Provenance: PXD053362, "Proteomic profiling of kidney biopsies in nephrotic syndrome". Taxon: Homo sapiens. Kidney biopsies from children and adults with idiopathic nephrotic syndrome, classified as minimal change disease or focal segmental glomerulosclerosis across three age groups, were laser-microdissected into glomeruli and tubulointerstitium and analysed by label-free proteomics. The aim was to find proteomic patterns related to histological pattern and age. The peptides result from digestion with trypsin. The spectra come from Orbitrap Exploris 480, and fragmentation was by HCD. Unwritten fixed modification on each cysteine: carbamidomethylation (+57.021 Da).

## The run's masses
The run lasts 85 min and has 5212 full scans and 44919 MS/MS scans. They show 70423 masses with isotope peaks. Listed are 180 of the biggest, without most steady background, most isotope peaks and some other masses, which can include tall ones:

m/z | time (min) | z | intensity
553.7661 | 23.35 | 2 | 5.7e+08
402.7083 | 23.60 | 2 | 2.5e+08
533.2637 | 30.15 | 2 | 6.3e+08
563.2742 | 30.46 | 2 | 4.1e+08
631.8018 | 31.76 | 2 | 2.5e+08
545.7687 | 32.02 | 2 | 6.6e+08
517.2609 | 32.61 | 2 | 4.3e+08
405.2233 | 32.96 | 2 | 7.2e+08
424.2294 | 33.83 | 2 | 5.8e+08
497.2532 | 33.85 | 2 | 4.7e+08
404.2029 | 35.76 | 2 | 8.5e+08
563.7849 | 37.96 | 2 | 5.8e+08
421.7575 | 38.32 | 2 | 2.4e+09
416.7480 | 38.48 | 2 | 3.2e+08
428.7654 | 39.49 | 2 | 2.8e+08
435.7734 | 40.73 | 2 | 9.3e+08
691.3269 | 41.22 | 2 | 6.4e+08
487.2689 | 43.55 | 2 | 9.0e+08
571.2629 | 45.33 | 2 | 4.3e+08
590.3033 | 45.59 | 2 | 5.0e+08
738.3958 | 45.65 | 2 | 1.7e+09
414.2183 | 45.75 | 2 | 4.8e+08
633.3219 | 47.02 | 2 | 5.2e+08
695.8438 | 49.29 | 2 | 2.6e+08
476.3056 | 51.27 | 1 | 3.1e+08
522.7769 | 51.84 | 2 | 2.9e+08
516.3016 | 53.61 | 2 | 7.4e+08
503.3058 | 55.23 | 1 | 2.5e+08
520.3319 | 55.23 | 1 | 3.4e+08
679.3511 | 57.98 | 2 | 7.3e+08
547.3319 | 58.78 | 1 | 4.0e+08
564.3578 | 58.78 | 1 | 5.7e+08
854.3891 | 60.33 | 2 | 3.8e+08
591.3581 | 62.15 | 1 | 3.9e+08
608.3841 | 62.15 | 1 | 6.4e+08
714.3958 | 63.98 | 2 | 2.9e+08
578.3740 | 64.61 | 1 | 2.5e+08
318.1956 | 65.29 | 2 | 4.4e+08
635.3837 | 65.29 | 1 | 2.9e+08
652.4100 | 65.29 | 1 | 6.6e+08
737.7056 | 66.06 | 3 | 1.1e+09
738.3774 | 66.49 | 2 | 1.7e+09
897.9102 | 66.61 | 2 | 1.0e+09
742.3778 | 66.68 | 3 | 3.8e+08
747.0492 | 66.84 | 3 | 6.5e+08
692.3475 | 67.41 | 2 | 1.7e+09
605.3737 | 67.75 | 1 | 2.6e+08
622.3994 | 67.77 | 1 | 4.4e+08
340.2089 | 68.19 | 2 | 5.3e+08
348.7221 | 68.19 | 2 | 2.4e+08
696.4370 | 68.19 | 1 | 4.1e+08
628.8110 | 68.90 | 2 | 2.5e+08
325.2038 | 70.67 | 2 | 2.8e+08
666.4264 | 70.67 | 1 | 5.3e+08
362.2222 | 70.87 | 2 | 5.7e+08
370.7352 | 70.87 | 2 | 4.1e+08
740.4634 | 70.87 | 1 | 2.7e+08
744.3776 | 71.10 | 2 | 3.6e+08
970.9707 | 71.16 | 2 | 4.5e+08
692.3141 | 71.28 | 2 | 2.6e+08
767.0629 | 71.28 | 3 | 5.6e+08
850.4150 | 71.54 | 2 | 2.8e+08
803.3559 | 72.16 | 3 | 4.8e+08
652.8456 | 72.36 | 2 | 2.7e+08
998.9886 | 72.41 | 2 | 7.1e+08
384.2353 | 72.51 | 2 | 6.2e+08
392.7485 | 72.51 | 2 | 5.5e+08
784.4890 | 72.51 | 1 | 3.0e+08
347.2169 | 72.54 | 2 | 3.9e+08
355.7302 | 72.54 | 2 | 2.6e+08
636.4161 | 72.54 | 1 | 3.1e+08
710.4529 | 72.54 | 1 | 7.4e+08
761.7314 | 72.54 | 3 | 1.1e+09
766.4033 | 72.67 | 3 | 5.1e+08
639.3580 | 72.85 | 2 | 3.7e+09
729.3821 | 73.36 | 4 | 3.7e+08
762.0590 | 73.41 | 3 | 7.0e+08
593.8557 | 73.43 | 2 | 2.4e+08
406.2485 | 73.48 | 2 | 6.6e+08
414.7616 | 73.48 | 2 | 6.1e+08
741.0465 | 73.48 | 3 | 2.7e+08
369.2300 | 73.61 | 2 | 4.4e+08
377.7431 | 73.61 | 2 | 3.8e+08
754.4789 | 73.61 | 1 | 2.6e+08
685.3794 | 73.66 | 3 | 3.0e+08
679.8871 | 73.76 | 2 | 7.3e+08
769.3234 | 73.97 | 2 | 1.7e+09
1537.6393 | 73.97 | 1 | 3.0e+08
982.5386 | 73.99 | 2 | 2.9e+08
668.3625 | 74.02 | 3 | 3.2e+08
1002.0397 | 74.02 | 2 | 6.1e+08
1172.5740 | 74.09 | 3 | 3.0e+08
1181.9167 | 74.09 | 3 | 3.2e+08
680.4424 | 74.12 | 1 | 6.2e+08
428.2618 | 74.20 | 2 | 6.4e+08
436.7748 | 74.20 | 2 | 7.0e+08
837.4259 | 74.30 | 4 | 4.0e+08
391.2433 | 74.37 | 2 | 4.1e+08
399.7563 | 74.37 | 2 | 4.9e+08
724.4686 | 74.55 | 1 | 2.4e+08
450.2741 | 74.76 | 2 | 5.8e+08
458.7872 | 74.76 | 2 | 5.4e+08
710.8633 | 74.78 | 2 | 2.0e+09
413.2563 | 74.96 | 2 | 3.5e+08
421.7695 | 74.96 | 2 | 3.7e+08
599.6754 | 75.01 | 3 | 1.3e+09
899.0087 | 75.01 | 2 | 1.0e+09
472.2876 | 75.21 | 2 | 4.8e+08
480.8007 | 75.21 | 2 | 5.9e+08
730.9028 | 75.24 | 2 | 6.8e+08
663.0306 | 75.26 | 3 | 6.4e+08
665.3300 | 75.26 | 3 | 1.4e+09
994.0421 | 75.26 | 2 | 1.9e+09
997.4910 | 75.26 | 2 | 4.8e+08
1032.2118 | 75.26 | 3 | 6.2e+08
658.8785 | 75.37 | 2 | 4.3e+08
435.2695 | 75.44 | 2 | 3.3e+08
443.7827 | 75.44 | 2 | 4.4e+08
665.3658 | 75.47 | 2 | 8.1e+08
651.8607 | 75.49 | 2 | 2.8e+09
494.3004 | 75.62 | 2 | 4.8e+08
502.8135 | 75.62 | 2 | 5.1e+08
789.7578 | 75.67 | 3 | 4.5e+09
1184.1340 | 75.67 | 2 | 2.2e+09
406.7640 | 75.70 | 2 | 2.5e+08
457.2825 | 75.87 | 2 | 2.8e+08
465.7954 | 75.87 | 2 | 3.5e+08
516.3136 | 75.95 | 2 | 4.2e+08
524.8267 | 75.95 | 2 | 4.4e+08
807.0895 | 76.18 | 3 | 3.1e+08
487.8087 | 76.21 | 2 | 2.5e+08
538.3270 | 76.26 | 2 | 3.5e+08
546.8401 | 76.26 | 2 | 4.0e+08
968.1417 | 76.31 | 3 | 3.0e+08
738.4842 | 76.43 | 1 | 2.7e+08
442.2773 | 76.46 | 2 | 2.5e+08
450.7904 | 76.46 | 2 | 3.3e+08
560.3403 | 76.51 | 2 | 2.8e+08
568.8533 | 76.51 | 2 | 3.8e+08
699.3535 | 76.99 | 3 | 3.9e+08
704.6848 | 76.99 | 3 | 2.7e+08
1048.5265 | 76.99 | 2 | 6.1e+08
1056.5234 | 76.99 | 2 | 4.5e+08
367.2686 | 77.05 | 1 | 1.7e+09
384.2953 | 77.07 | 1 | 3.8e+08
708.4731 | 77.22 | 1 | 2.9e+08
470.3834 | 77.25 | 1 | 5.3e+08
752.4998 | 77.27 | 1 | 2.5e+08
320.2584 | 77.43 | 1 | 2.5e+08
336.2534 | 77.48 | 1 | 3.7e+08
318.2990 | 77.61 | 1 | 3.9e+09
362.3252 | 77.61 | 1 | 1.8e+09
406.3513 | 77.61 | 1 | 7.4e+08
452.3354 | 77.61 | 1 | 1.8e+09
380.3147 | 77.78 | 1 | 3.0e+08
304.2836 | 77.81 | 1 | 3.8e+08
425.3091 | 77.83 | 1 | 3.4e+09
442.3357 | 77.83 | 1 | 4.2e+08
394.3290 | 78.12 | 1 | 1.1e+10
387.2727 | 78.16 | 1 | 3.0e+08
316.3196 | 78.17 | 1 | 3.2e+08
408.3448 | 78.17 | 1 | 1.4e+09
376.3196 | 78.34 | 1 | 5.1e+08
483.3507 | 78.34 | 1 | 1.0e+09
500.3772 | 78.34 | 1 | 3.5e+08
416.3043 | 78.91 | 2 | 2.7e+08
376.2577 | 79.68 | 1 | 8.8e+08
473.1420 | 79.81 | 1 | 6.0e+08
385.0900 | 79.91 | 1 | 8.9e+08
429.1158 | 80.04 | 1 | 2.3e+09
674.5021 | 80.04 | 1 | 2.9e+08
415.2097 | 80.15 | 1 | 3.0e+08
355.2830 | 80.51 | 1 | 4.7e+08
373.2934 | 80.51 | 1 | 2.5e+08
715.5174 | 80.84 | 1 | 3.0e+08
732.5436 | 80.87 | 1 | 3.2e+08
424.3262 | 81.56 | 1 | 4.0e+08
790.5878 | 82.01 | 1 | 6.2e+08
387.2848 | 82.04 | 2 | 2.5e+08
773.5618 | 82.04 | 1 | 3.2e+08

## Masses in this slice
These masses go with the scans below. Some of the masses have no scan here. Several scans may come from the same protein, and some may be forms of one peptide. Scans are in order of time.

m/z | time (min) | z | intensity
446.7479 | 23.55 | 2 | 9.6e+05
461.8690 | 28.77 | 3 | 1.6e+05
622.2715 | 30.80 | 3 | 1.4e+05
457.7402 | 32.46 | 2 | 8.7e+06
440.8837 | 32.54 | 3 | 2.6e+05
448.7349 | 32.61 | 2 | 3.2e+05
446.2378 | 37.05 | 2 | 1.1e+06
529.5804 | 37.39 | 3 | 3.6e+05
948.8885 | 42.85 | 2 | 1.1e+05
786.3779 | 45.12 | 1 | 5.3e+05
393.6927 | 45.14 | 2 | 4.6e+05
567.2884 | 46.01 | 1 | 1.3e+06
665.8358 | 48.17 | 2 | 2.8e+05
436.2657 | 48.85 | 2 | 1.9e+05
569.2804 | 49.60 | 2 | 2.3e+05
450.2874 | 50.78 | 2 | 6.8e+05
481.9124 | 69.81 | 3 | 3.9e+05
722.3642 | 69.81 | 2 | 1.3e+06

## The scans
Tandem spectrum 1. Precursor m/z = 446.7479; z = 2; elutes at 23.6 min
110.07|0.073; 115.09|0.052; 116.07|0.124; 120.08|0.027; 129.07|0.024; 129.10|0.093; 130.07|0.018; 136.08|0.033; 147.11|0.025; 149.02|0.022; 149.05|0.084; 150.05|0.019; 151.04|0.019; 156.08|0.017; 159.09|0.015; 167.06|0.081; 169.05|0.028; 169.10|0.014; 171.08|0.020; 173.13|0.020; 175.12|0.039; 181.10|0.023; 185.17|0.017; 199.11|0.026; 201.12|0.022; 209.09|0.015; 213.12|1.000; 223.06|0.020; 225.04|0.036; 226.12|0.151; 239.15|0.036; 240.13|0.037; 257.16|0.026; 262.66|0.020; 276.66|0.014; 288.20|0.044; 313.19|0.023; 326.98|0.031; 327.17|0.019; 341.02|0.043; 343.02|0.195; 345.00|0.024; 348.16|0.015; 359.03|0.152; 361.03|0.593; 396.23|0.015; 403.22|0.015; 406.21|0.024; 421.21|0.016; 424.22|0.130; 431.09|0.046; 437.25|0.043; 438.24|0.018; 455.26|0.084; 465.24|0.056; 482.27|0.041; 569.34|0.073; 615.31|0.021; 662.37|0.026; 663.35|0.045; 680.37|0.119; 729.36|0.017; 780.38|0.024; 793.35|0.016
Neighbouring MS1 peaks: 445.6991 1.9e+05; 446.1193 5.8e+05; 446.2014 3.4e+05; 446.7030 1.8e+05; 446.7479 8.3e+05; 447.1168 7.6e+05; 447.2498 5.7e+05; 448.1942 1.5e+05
Annotated peaks: y1+ +P (116.07) | y2+ +P (213.12) | b2+ +KQ (257.16) | b4+ +PT (455.26) | b5++ +P (276.66) | b6+ +Q (680.37) | y4-NH3+ (421.21) | b2-H2O+ (239.15) | b2-NH3+ (240.13) | b4-H2O+ (437.25) | b6-H2O+ (662.37) | b6-NH3+ (663.35) | int. QPT (327.17) | int. QPTP (424.22)
Possible peptides:
1. KQPTPQPP: firm

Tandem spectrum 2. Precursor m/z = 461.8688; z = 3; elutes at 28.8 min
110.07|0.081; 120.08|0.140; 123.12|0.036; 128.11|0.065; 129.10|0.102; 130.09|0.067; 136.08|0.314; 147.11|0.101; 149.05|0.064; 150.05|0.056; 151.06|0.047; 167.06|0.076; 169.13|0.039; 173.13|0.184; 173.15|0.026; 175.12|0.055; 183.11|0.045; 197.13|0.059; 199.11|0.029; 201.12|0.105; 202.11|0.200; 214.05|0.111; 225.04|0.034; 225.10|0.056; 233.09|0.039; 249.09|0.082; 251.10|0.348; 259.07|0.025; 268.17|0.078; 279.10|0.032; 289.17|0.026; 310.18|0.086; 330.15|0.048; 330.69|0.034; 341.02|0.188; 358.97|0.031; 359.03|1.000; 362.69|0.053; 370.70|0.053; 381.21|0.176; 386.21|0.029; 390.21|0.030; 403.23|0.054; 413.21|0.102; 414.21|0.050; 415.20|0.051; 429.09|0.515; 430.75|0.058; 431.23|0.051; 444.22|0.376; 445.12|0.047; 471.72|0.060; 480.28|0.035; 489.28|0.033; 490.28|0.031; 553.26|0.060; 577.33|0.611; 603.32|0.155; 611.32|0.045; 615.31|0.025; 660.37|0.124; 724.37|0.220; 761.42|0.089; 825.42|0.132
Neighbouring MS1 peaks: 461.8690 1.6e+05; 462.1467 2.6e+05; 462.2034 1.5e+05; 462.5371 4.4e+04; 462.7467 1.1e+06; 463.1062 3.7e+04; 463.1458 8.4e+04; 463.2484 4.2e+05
Annotated peaks: y1+ +R (175.12) | y3+ +NT (390.21) | y4+ +V (489.28) | y5+ +N (603.32) | y6++ +H (370.70) | y7++ +S (414.21) | y8++ +D (471.72) | y9++ +Y (553.26) | b2+ +DY (279.10) | a2+ (251.10) | imm(H) (110.07) | imm(Y) (136.08)
Possible peptides:
1. DYYDSHNVNTR: firm

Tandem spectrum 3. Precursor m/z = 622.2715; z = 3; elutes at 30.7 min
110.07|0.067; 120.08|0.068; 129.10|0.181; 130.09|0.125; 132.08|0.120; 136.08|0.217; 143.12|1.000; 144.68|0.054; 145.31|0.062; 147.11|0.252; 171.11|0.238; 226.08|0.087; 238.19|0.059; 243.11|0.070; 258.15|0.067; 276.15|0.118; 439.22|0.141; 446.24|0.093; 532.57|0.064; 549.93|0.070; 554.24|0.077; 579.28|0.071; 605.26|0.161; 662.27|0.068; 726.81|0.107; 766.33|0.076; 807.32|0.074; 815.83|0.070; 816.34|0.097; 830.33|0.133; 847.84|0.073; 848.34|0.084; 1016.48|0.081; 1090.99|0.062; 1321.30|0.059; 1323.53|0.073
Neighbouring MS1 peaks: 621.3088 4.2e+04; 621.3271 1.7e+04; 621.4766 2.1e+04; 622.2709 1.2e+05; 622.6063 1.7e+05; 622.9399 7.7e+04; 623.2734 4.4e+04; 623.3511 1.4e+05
Annotated peaks: y1+ +K (147.11) | y2+ +E (276.15) | y3+ +Y (439.22) | y4+ +D (554.24) | y6+ +M[Oxidation]E (830.33) | y9++ +EHL (605.26) | y10+ +N (1323.53) | y10++ (662.27) | y11++ +E (726.81) | y13++ +NQ (847.84) | b2+ +AV (171.11) | y1-H2O+ (129.10) | y1-NH3+ (130.09) | y2-H2O+ (258.15) | a2+ (143.12) | int. NQ (243.11) | imm(H) (110.07) | imm(Y) (136.08) | y13++ M+1 (848.34)
Possible peptides:
1. AVNQENEHLM[Oxidation]EDYEK: firm

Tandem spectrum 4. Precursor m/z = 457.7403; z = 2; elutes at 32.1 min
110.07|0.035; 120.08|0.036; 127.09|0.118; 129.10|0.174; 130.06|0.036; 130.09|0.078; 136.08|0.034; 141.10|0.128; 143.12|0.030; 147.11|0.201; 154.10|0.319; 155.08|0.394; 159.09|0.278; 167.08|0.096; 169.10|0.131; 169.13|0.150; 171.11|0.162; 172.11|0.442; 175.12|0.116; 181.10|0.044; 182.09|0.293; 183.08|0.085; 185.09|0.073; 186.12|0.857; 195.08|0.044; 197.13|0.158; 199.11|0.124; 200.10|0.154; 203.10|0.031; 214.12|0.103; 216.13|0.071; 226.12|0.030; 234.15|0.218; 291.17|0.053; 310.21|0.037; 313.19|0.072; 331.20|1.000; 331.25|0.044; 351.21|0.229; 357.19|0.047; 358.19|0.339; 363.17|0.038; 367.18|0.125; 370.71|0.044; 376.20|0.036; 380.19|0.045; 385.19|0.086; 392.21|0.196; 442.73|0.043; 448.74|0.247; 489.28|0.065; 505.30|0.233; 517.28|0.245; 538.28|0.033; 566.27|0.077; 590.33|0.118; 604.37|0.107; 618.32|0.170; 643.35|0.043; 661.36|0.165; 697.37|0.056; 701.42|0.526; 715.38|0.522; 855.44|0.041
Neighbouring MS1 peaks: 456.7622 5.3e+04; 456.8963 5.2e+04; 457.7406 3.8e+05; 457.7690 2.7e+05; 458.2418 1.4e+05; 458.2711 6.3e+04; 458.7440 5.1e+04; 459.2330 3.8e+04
Annotated peaks: y1+ +K (147.11) | y2+ +S (234.15) | y3+ +P (331.20) | y4+ +W (517.28) | y5+ +T (618.32) | y6+ +P (715.38) | y6++ (358.19) | b2+ +QA (200.10) | y1-H2O+ (129.10) | y1-NH3+ (130.09) | y2-H2O+ (216.13) | y3-H2O+ (313.19) | y6-H2O+ (697.37) | b2-H2O+ (182.09) | b2-NH3+ (183.08) | b4-H2O+ (380.19) | b5-H2O+ (566.27) | a2+ (172.11) | precursor-H2O++ (448.74) | int. AP-CO (141.10) | int. PS-H2O (167.08) | int. AP (169.10) | int. PT-CO (171.11) | int. PT-H2O (181.10) | int. PS (185.09) | int. PT (199.11) | int. PTW-H2O (367.18) | int. PTW (385.19) | imm(W) (159.09)
Possible peptides:
1. QAPTWPSK: firm

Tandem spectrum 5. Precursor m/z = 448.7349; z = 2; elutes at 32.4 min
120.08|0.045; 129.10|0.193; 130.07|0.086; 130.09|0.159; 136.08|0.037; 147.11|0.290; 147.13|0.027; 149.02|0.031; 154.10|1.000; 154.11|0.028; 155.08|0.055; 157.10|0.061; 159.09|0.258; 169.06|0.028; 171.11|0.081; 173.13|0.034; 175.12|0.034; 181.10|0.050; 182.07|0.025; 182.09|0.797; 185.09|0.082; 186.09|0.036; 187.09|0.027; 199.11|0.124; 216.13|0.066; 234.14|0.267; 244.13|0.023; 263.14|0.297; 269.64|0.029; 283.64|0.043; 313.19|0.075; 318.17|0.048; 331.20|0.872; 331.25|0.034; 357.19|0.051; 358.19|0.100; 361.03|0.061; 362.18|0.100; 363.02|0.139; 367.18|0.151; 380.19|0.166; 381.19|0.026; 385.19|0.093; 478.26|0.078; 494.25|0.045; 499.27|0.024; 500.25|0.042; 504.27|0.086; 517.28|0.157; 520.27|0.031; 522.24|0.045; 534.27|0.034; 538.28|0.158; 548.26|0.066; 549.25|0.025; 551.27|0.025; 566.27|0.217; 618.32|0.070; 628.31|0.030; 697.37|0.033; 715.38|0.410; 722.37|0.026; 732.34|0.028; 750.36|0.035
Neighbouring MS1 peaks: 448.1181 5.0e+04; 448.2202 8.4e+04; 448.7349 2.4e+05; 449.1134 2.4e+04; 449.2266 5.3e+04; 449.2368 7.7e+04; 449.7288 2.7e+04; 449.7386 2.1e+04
Annotated peaks: nothing assigned
Possible peptides: unidentified

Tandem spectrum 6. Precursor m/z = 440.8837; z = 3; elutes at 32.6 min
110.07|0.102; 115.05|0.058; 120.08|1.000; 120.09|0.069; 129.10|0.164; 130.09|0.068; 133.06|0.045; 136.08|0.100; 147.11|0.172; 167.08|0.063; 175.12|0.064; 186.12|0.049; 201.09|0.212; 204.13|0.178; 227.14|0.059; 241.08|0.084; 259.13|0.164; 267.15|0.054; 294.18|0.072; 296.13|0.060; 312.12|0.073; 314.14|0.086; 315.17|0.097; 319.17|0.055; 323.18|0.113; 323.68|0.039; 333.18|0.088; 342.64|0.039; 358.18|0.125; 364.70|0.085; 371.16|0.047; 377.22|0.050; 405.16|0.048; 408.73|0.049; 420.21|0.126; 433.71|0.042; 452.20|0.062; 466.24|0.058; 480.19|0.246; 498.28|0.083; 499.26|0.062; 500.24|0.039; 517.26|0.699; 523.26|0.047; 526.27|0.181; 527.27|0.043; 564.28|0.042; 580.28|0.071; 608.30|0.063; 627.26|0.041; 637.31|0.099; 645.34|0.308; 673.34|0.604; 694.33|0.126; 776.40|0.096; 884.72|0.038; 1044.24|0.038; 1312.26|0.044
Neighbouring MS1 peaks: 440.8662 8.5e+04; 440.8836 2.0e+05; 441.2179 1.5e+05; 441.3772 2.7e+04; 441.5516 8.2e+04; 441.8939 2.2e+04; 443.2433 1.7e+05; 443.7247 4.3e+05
Annotated peaks: y1+ +K (147.11) | y2+ +G (204.13) | y3+ +E (333.18) | y4+ +S (420.21) | y5+ +P (517.26) | y5++ (259.13) | y8++ +AFM (433.71) | b3+ +SNR (358.18) | b5+ +PA (526.27) | b6+ +F (673.34) | y1-H2O+ (129.10) | y1-NH3+ (130.09) | y2-H2O+ (186.12) | y3-H2O+ (315.17) | y5-H2O+ (499.26) | y5-NH3+ (500.24) | y11-H2O++ (608.30) | a5+ (498.28) | a6+ (645.34) | int. PSE-H2O (296.13) | int. PSE (314.14) | int. PSEG (371.16) | imm(F) (120.08)
Possible peptides:
1. SNRPAFMPSEGK: firm

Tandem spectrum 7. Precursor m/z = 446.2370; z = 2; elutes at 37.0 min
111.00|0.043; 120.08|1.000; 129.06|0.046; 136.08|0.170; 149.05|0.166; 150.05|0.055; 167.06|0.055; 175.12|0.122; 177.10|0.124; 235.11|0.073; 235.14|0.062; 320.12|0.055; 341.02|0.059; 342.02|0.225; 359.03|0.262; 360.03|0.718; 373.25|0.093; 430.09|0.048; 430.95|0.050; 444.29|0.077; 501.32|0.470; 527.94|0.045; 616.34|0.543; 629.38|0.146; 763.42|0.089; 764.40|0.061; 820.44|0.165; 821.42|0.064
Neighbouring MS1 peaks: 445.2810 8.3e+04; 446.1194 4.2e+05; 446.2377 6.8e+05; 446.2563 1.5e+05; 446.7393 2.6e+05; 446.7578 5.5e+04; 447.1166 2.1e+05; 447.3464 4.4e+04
Annotated peaks: y1+ +R (175.12) | y3+ +VV (373.25) | y4+ +A (444.29) | y5+ +G (501.32) | y6+ +D (616.34) | y7+ +F (763.42) | y8+ +G (820.44) | b2+ +AG (129.06) | int. GFD (320.12) | imm(F) (120.08)
Possible peptides:
1. AGFDGAVVR: firm

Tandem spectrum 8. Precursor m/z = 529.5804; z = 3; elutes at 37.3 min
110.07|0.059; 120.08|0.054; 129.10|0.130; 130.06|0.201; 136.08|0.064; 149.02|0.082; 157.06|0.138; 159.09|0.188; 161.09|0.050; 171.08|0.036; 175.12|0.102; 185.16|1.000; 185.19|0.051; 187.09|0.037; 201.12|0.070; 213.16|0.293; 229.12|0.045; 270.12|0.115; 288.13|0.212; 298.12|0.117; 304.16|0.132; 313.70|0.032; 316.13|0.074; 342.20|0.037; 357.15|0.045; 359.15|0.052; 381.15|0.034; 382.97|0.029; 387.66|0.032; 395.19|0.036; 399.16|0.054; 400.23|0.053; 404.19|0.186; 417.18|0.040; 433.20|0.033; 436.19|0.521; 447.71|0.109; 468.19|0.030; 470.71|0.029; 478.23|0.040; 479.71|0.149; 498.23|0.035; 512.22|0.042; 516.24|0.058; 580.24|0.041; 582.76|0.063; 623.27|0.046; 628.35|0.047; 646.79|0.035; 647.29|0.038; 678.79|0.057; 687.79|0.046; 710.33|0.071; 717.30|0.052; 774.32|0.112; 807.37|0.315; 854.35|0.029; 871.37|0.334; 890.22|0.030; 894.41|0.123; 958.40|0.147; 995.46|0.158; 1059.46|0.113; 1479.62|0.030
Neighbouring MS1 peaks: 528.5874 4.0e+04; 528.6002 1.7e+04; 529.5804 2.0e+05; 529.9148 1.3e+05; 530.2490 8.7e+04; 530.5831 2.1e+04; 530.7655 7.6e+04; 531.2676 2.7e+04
Annotated peaks: y1+ +R (175.12) | y2+ +E (304.16) | y3+ +E (433.20) | y4+ +M[Oxidation] (580.24) | y5+ +H (717.30) | y5++ (359.15) | y6+ +G (774.32) | y6++ (387.66) | y7+ +P (871.37) | y7++ (436.19) | y8+ +S (958.40) | y8++ (479.71) | y9+ +T (1059.46) | y10++ +W (623.27) | y11++ +E (687.79) | b2+ +LV (213.16) | b3+ +E (342.20) | y4-CH4SO+ (516.24) | y6-CH4SO+ (710.33) | y7-CH4SO+ (807.37) | y7-NH3+ (854.35) | y7-CH4SO++ (404.19) | y8-CH4SO+ (894.41) | y8-CH4SO++ (447.71) | y9-CH4SO+ (995.46) | y11-H2O++ (678.79) | a2+ (185.16) | int. VE-CO (201.12) | int. VE (229.12) | int. WT-H2O (270.12) | int. WT (288.13) | int. EW-H2O (298.12) | int. EW (316.13) | int. EWT-H2O (399.16) | int. EWT (417.18) | imm(H) (110.07) | imm(W) (159.09)
Possible peptides:
1. LVEWTSPGHM[Oxidation]EER: firm

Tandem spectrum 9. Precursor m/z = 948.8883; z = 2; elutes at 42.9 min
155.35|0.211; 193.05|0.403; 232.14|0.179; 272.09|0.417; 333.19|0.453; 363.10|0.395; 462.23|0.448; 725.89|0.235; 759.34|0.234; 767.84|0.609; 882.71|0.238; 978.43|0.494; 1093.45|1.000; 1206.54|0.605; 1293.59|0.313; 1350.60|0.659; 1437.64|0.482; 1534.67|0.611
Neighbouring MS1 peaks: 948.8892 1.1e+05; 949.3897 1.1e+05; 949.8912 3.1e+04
Annotated peaks: y2+ +GR (232.14) | y3+ +T (333.19) | y4+ +E (462.23) | y8+ (978.43) | y9+ +D (1093.45) | y10+ +I (1206.54) | y11+ +S (1293.59) | y12+ +G (1350.60) | y13+ +S (1437.64) | y14+ +P (1534.67) | y14++ (767.84) | b3+ +SCD (363.10) | y14-NH3++ (759.34)
Possible peptides:
1. SCDPSGSIDECNIETGR: firm

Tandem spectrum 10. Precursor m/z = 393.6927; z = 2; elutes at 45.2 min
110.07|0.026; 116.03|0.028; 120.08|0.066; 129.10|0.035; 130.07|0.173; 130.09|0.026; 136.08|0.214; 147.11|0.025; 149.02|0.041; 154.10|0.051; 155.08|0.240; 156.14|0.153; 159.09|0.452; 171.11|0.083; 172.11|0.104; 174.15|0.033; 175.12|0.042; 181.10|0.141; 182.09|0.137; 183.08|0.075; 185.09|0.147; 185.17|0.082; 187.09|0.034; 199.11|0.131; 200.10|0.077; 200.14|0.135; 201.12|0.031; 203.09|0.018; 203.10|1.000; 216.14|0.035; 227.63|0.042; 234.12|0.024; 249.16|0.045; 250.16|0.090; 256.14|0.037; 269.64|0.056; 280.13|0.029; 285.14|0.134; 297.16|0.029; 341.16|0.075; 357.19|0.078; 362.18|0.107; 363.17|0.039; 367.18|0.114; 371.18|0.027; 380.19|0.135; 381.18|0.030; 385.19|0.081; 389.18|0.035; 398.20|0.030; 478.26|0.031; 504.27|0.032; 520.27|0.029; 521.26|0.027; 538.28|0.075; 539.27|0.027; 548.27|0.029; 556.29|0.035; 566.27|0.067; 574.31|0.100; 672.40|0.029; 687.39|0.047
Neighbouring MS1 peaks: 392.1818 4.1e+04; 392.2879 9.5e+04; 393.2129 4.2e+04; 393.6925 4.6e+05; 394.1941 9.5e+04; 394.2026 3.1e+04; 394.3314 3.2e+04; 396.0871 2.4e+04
Against scan 4, the neutral mass is about 128.10 Da lighter. Recurring here: that scan's b2+. Shifted by that mass: scan 4's y3+ to 203.10 (y2+ here), y4+ to 389.18 (y3+ here).
Annotated peaks: y2+ +PS (203.10) | y3+ +W (389.18) | b2+ +QA (200.10) | b3+ +P (297.16) | y2-H2O+ (185.09) | b2-H2O+ (182.09) | b2-NH3+ (183.08) | b3-NH3+ (280.13) | b4-H2O+ (380.19) | b4-NH3+ (381.18) | b5-H2O+ (566.27) | a2+ (172.11) | int. PT-CO (171.11) | int. PT-H2O (181.10) | int. PT (199.11) | int. PTW-H2O (367.18) | int. PTW (385.19) | imm(W) (159.09)
Possible peptides:
1. QAPTWPS: good

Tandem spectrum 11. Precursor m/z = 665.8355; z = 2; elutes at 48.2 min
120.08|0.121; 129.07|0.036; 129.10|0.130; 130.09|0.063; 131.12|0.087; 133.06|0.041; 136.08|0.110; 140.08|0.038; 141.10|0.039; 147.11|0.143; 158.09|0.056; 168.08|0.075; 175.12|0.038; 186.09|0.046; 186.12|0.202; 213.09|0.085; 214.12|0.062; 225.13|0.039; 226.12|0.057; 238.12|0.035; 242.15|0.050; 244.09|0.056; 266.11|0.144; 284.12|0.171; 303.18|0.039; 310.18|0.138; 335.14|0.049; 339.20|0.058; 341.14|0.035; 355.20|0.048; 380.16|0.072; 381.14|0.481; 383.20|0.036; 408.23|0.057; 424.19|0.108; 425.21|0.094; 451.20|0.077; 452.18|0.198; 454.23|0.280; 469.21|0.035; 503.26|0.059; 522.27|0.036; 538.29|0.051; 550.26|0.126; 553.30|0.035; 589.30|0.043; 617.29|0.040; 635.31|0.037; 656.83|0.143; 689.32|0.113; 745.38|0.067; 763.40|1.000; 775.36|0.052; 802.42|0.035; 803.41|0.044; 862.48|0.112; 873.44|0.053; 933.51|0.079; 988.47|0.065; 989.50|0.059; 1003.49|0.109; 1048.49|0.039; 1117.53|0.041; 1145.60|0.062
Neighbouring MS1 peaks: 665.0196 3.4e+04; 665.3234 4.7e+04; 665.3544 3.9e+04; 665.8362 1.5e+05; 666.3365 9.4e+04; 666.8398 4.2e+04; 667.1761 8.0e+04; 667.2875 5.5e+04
Annotated peaks: y1+ +K (147.11) | y2+ +Y (310.18) | y3+ +D (425.21) | y4+ +L (538.29) | y7+ +PGA (763.40) | y8+ +V (862.48) | y9+ +A (933.51) | y11+ +PD (1145.60) | b2+ +QG (186.09) | b5+ +PDA (469.21) | y1-H2O+ (129.10) | y1-NH3+ (130.09) | y7-H2O+ (745.38) | b2-H2O+ (168.08) | b3-NH3+ (266.11) | b4-H2O+ (380.16) | b4-NH3+ (381.14) | b5-H2O+ (451.20) | b5-NH3+ (452.18) | b6-H2O+ (550.26) | b9-H2O+ (775.36) | b11-H2O+ (1003.49) | a2+ (158.09) | precursor-H2O++ (656.83) | int. GA (129.07) | int. PD (213.09) | int. PGA (226.12) | int. GAL (242.15) | int. PDA (284.12) | int. PGAL (339.20) | int. GPDA (341.14) | int. PDAV (383.20) | int. PGALD (454.23) | imm(Y) (136.08)
Possible peptides:
1. QGPDAVPGALDYK: firm

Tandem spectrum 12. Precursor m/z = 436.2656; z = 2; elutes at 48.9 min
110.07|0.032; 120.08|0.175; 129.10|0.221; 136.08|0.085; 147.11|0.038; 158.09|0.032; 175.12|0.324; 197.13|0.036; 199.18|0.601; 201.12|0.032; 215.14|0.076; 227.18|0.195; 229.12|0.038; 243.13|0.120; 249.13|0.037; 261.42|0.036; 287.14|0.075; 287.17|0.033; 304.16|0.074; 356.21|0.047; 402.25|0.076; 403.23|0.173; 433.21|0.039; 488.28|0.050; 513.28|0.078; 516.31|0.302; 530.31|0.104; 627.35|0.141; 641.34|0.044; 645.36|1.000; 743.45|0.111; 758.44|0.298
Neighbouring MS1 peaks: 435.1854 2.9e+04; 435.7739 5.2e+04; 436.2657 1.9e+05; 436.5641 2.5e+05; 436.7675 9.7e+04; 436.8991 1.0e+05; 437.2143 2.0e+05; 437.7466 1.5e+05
Annotated peaks: y1+ +R (175.12) | y2+ +E (304.16) | y3+ +V (403.23) | y4+ +I (516.31) | y5+ +E (645.36) | y6+ +L (758.44) | b2+ +LL (227.18) | y1-NH3+ (158.09) | y2-NH3+ (287.14) | y5-H2O+ (627.35) | a2+ (199.18) | int. LE-CO (215.14) | int. LE (243.13)
Possible peptides:
1. LLEIVER: firm

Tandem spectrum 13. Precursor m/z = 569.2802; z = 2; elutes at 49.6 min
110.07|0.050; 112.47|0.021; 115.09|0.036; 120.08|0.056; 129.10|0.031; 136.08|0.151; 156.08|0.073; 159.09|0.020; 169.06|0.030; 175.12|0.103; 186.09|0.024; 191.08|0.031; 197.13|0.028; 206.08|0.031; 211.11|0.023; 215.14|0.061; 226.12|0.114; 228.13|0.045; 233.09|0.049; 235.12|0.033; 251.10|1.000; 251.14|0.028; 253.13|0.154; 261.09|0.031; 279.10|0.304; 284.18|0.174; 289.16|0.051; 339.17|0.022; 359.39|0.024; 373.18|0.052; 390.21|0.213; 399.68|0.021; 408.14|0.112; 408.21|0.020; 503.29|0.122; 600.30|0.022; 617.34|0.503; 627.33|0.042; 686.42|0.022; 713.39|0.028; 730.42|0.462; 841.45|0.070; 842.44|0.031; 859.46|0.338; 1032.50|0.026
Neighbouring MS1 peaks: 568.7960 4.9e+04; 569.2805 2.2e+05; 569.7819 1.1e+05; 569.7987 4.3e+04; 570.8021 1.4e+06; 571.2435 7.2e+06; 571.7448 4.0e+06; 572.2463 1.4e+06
Annotated peaks: y1+ +R (175.12) | y2+ +N (289.16) | y3+ +T (390.21) | y4+ +I (503.29) | y5+ +N (617.34) | y6+ +L (730.42) | y7+ +E (859.46) | b2+ +DY (279.10) | b3+ +E (408.14) | y3-NH3+ (373.18) | y6-NH3+ (713.39) | y7-H2O+ (841.45) | y7-NH3+ (842.44) | b2-H2O+ (261.09) | a2+ (251.10) | int. IT-H2O (197.13) | int. IT (215.14) | int. LN (228.13) | imm(Y) (136.08)
Possible peptides:
1. DYELNITNR: firm

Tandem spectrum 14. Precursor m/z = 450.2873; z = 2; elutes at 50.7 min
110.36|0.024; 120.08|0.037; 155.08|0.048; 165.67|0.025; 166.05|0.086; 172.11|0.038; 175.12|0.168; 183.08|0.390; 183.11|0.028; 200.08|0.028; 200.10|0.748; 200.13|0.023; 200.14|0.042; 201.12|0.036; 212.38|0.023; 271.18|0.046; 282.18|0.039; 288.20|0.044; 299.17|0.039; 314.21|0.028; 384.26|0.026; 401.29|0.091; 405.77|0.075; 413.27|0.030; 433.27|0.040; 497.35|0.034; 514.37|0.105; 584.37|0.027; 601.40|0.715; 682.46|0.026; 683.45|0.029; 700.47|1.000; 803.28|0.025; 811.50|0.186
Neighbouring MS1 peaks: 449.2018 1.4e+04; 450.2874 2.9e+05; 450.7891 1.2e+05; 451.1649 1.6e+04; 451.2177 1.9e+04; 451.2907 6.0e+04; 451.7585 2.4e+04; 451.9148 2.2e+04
Annotated peaks: y1+ +R (175.12) | y2+ +I (288.20) | y3+ +L (401.29) | y4+ +L (514.37) | y5+ +S (601.40) | y6+ +V (700.47) | b2+ +AQ (200.10) | b3+ +V (299.17) | y3-NH3+ (384.26) | y4-NH3+ (497.35) | y6-H2O+ (682.46) | y7-NH3+ (811.50) | y7-H2O++ (405.77) | b2-NH3+ (183.08) | a2+ (172.11) | a3+ (271.18) | int. SL-H2O (183.11) | int. SL (201.12) | int. SLL (314.21) | int. VSLL (413.27)
Possible peptides:
1. AQVSLLIR: firm

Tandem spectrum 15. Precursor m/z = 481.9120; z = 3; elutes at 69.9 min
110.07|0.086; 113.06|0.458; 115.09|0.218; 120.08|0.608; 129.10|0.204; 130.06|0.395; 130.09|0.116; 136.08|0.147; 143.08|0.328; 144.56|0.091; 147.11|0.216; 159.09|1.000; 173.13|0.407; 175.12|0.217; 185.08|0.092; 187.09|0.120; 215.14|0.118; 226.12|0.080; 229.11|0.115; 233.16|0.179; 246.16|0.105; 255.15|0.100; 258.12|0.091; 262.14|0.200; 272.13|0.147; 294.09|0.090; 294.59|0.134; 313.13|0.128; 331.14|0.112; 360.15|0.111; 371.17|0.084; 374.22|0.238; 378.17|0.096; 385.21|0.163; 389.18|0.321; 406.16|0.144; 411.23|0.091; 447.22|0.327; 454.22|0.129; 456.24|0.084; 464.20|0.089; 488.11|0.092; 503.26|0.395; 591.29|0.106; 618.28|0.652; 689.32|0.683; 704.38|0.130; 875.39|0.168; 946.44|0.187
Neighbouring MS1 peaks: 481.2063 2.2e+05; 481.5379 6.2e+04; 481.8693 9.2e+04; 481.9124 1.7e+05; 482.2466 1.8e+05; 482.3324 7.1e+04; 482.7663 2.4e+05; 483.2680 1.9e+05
Annotated peaks: y1+ +R (175.12) | y2+ +A (246.16) | y3+ +Q (374.22) | y4+ +E (503.26) | y5+ +D (618.28) | y6+ +A (689.32) | y7+ +W (875.39) | y8+ +A (946.44) | b2+ +AA (143.08) | b3+ +E (272.13) | b4+ +L (385.21) | a2+ (115.09) | int. AW (258.12) | imm(W) (159.09)
Possible peptides:
1. AAELLAWADEQAR: firm

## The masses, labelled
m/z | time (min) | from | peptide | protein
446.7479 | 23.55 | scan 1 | KQPTPQPP | LORICRIN
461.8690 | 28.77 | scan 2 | DYYDSHNVNTR | ACTN4
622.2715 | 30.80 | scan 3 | AVNQENEHLM[Oxidation]EDYEK | ACTN4
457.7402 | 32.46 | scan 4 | QAPTWPSK | LORICRIN
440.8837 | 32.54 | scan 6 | SNRPAFMPSEGK | ACTN4 (or a close relative)
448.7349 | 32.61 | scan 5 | unlabelled | -
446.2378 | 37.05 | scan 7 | AGFDGAVVR | TREX2
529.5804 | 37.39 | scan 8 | LVEWTSPGHM[Oxidation]EER | SERPINB13
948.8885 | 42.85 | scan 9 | SCDPSGSIDECNIETGR | LAMC1
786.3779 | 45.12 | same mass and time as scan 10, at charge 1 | QAPTWPS | LORICRIN
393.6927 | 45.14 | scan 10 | QAPTWPS | LORICRIN
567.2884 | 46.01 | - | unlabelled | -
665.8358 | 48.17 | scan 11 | QGPDAVPGALDYK | ACTN4
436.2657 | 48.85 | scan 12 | LLEIVER | TWF1
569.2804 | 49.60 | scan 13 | DYELNITNR | SERPINB13
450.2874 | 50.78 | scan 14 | AQVSLLIR | PHB2
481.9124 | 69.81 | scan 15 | AAELLAWADEQAR | TREX2
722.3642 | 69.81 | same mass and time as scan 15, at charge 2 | AAELLAWADEQAR | TREX2

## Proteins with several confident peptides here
- Scans 1, 4 and 10: 3 peptides of Loricrin (LORICRIN, P23490). These scans cover residues 6-13 and 305-312 of its 312 residues.
- Scans 2, 3, 6 and 11: 4 peptides of Alpha-actinin-4 (ACTN4, O43707). These scans cover residues 286-300, 367-378, 484-494 and 887-899 of its 911 residues. 1 of the peptides could also come from a close relative.
- Scans 7 and 15: 2 peptides of Three prime repair exonuclease 2 (TREX2, Q9BQ50). These scans cover residues 91-99 and 205-217 of its 236 residues.
- Scans 8 and 13: 2 peptides of Serpin B13 (SERPINB13, Q9UIV8). These scans cover residues 99-107 and 267-279 of its 391 residues.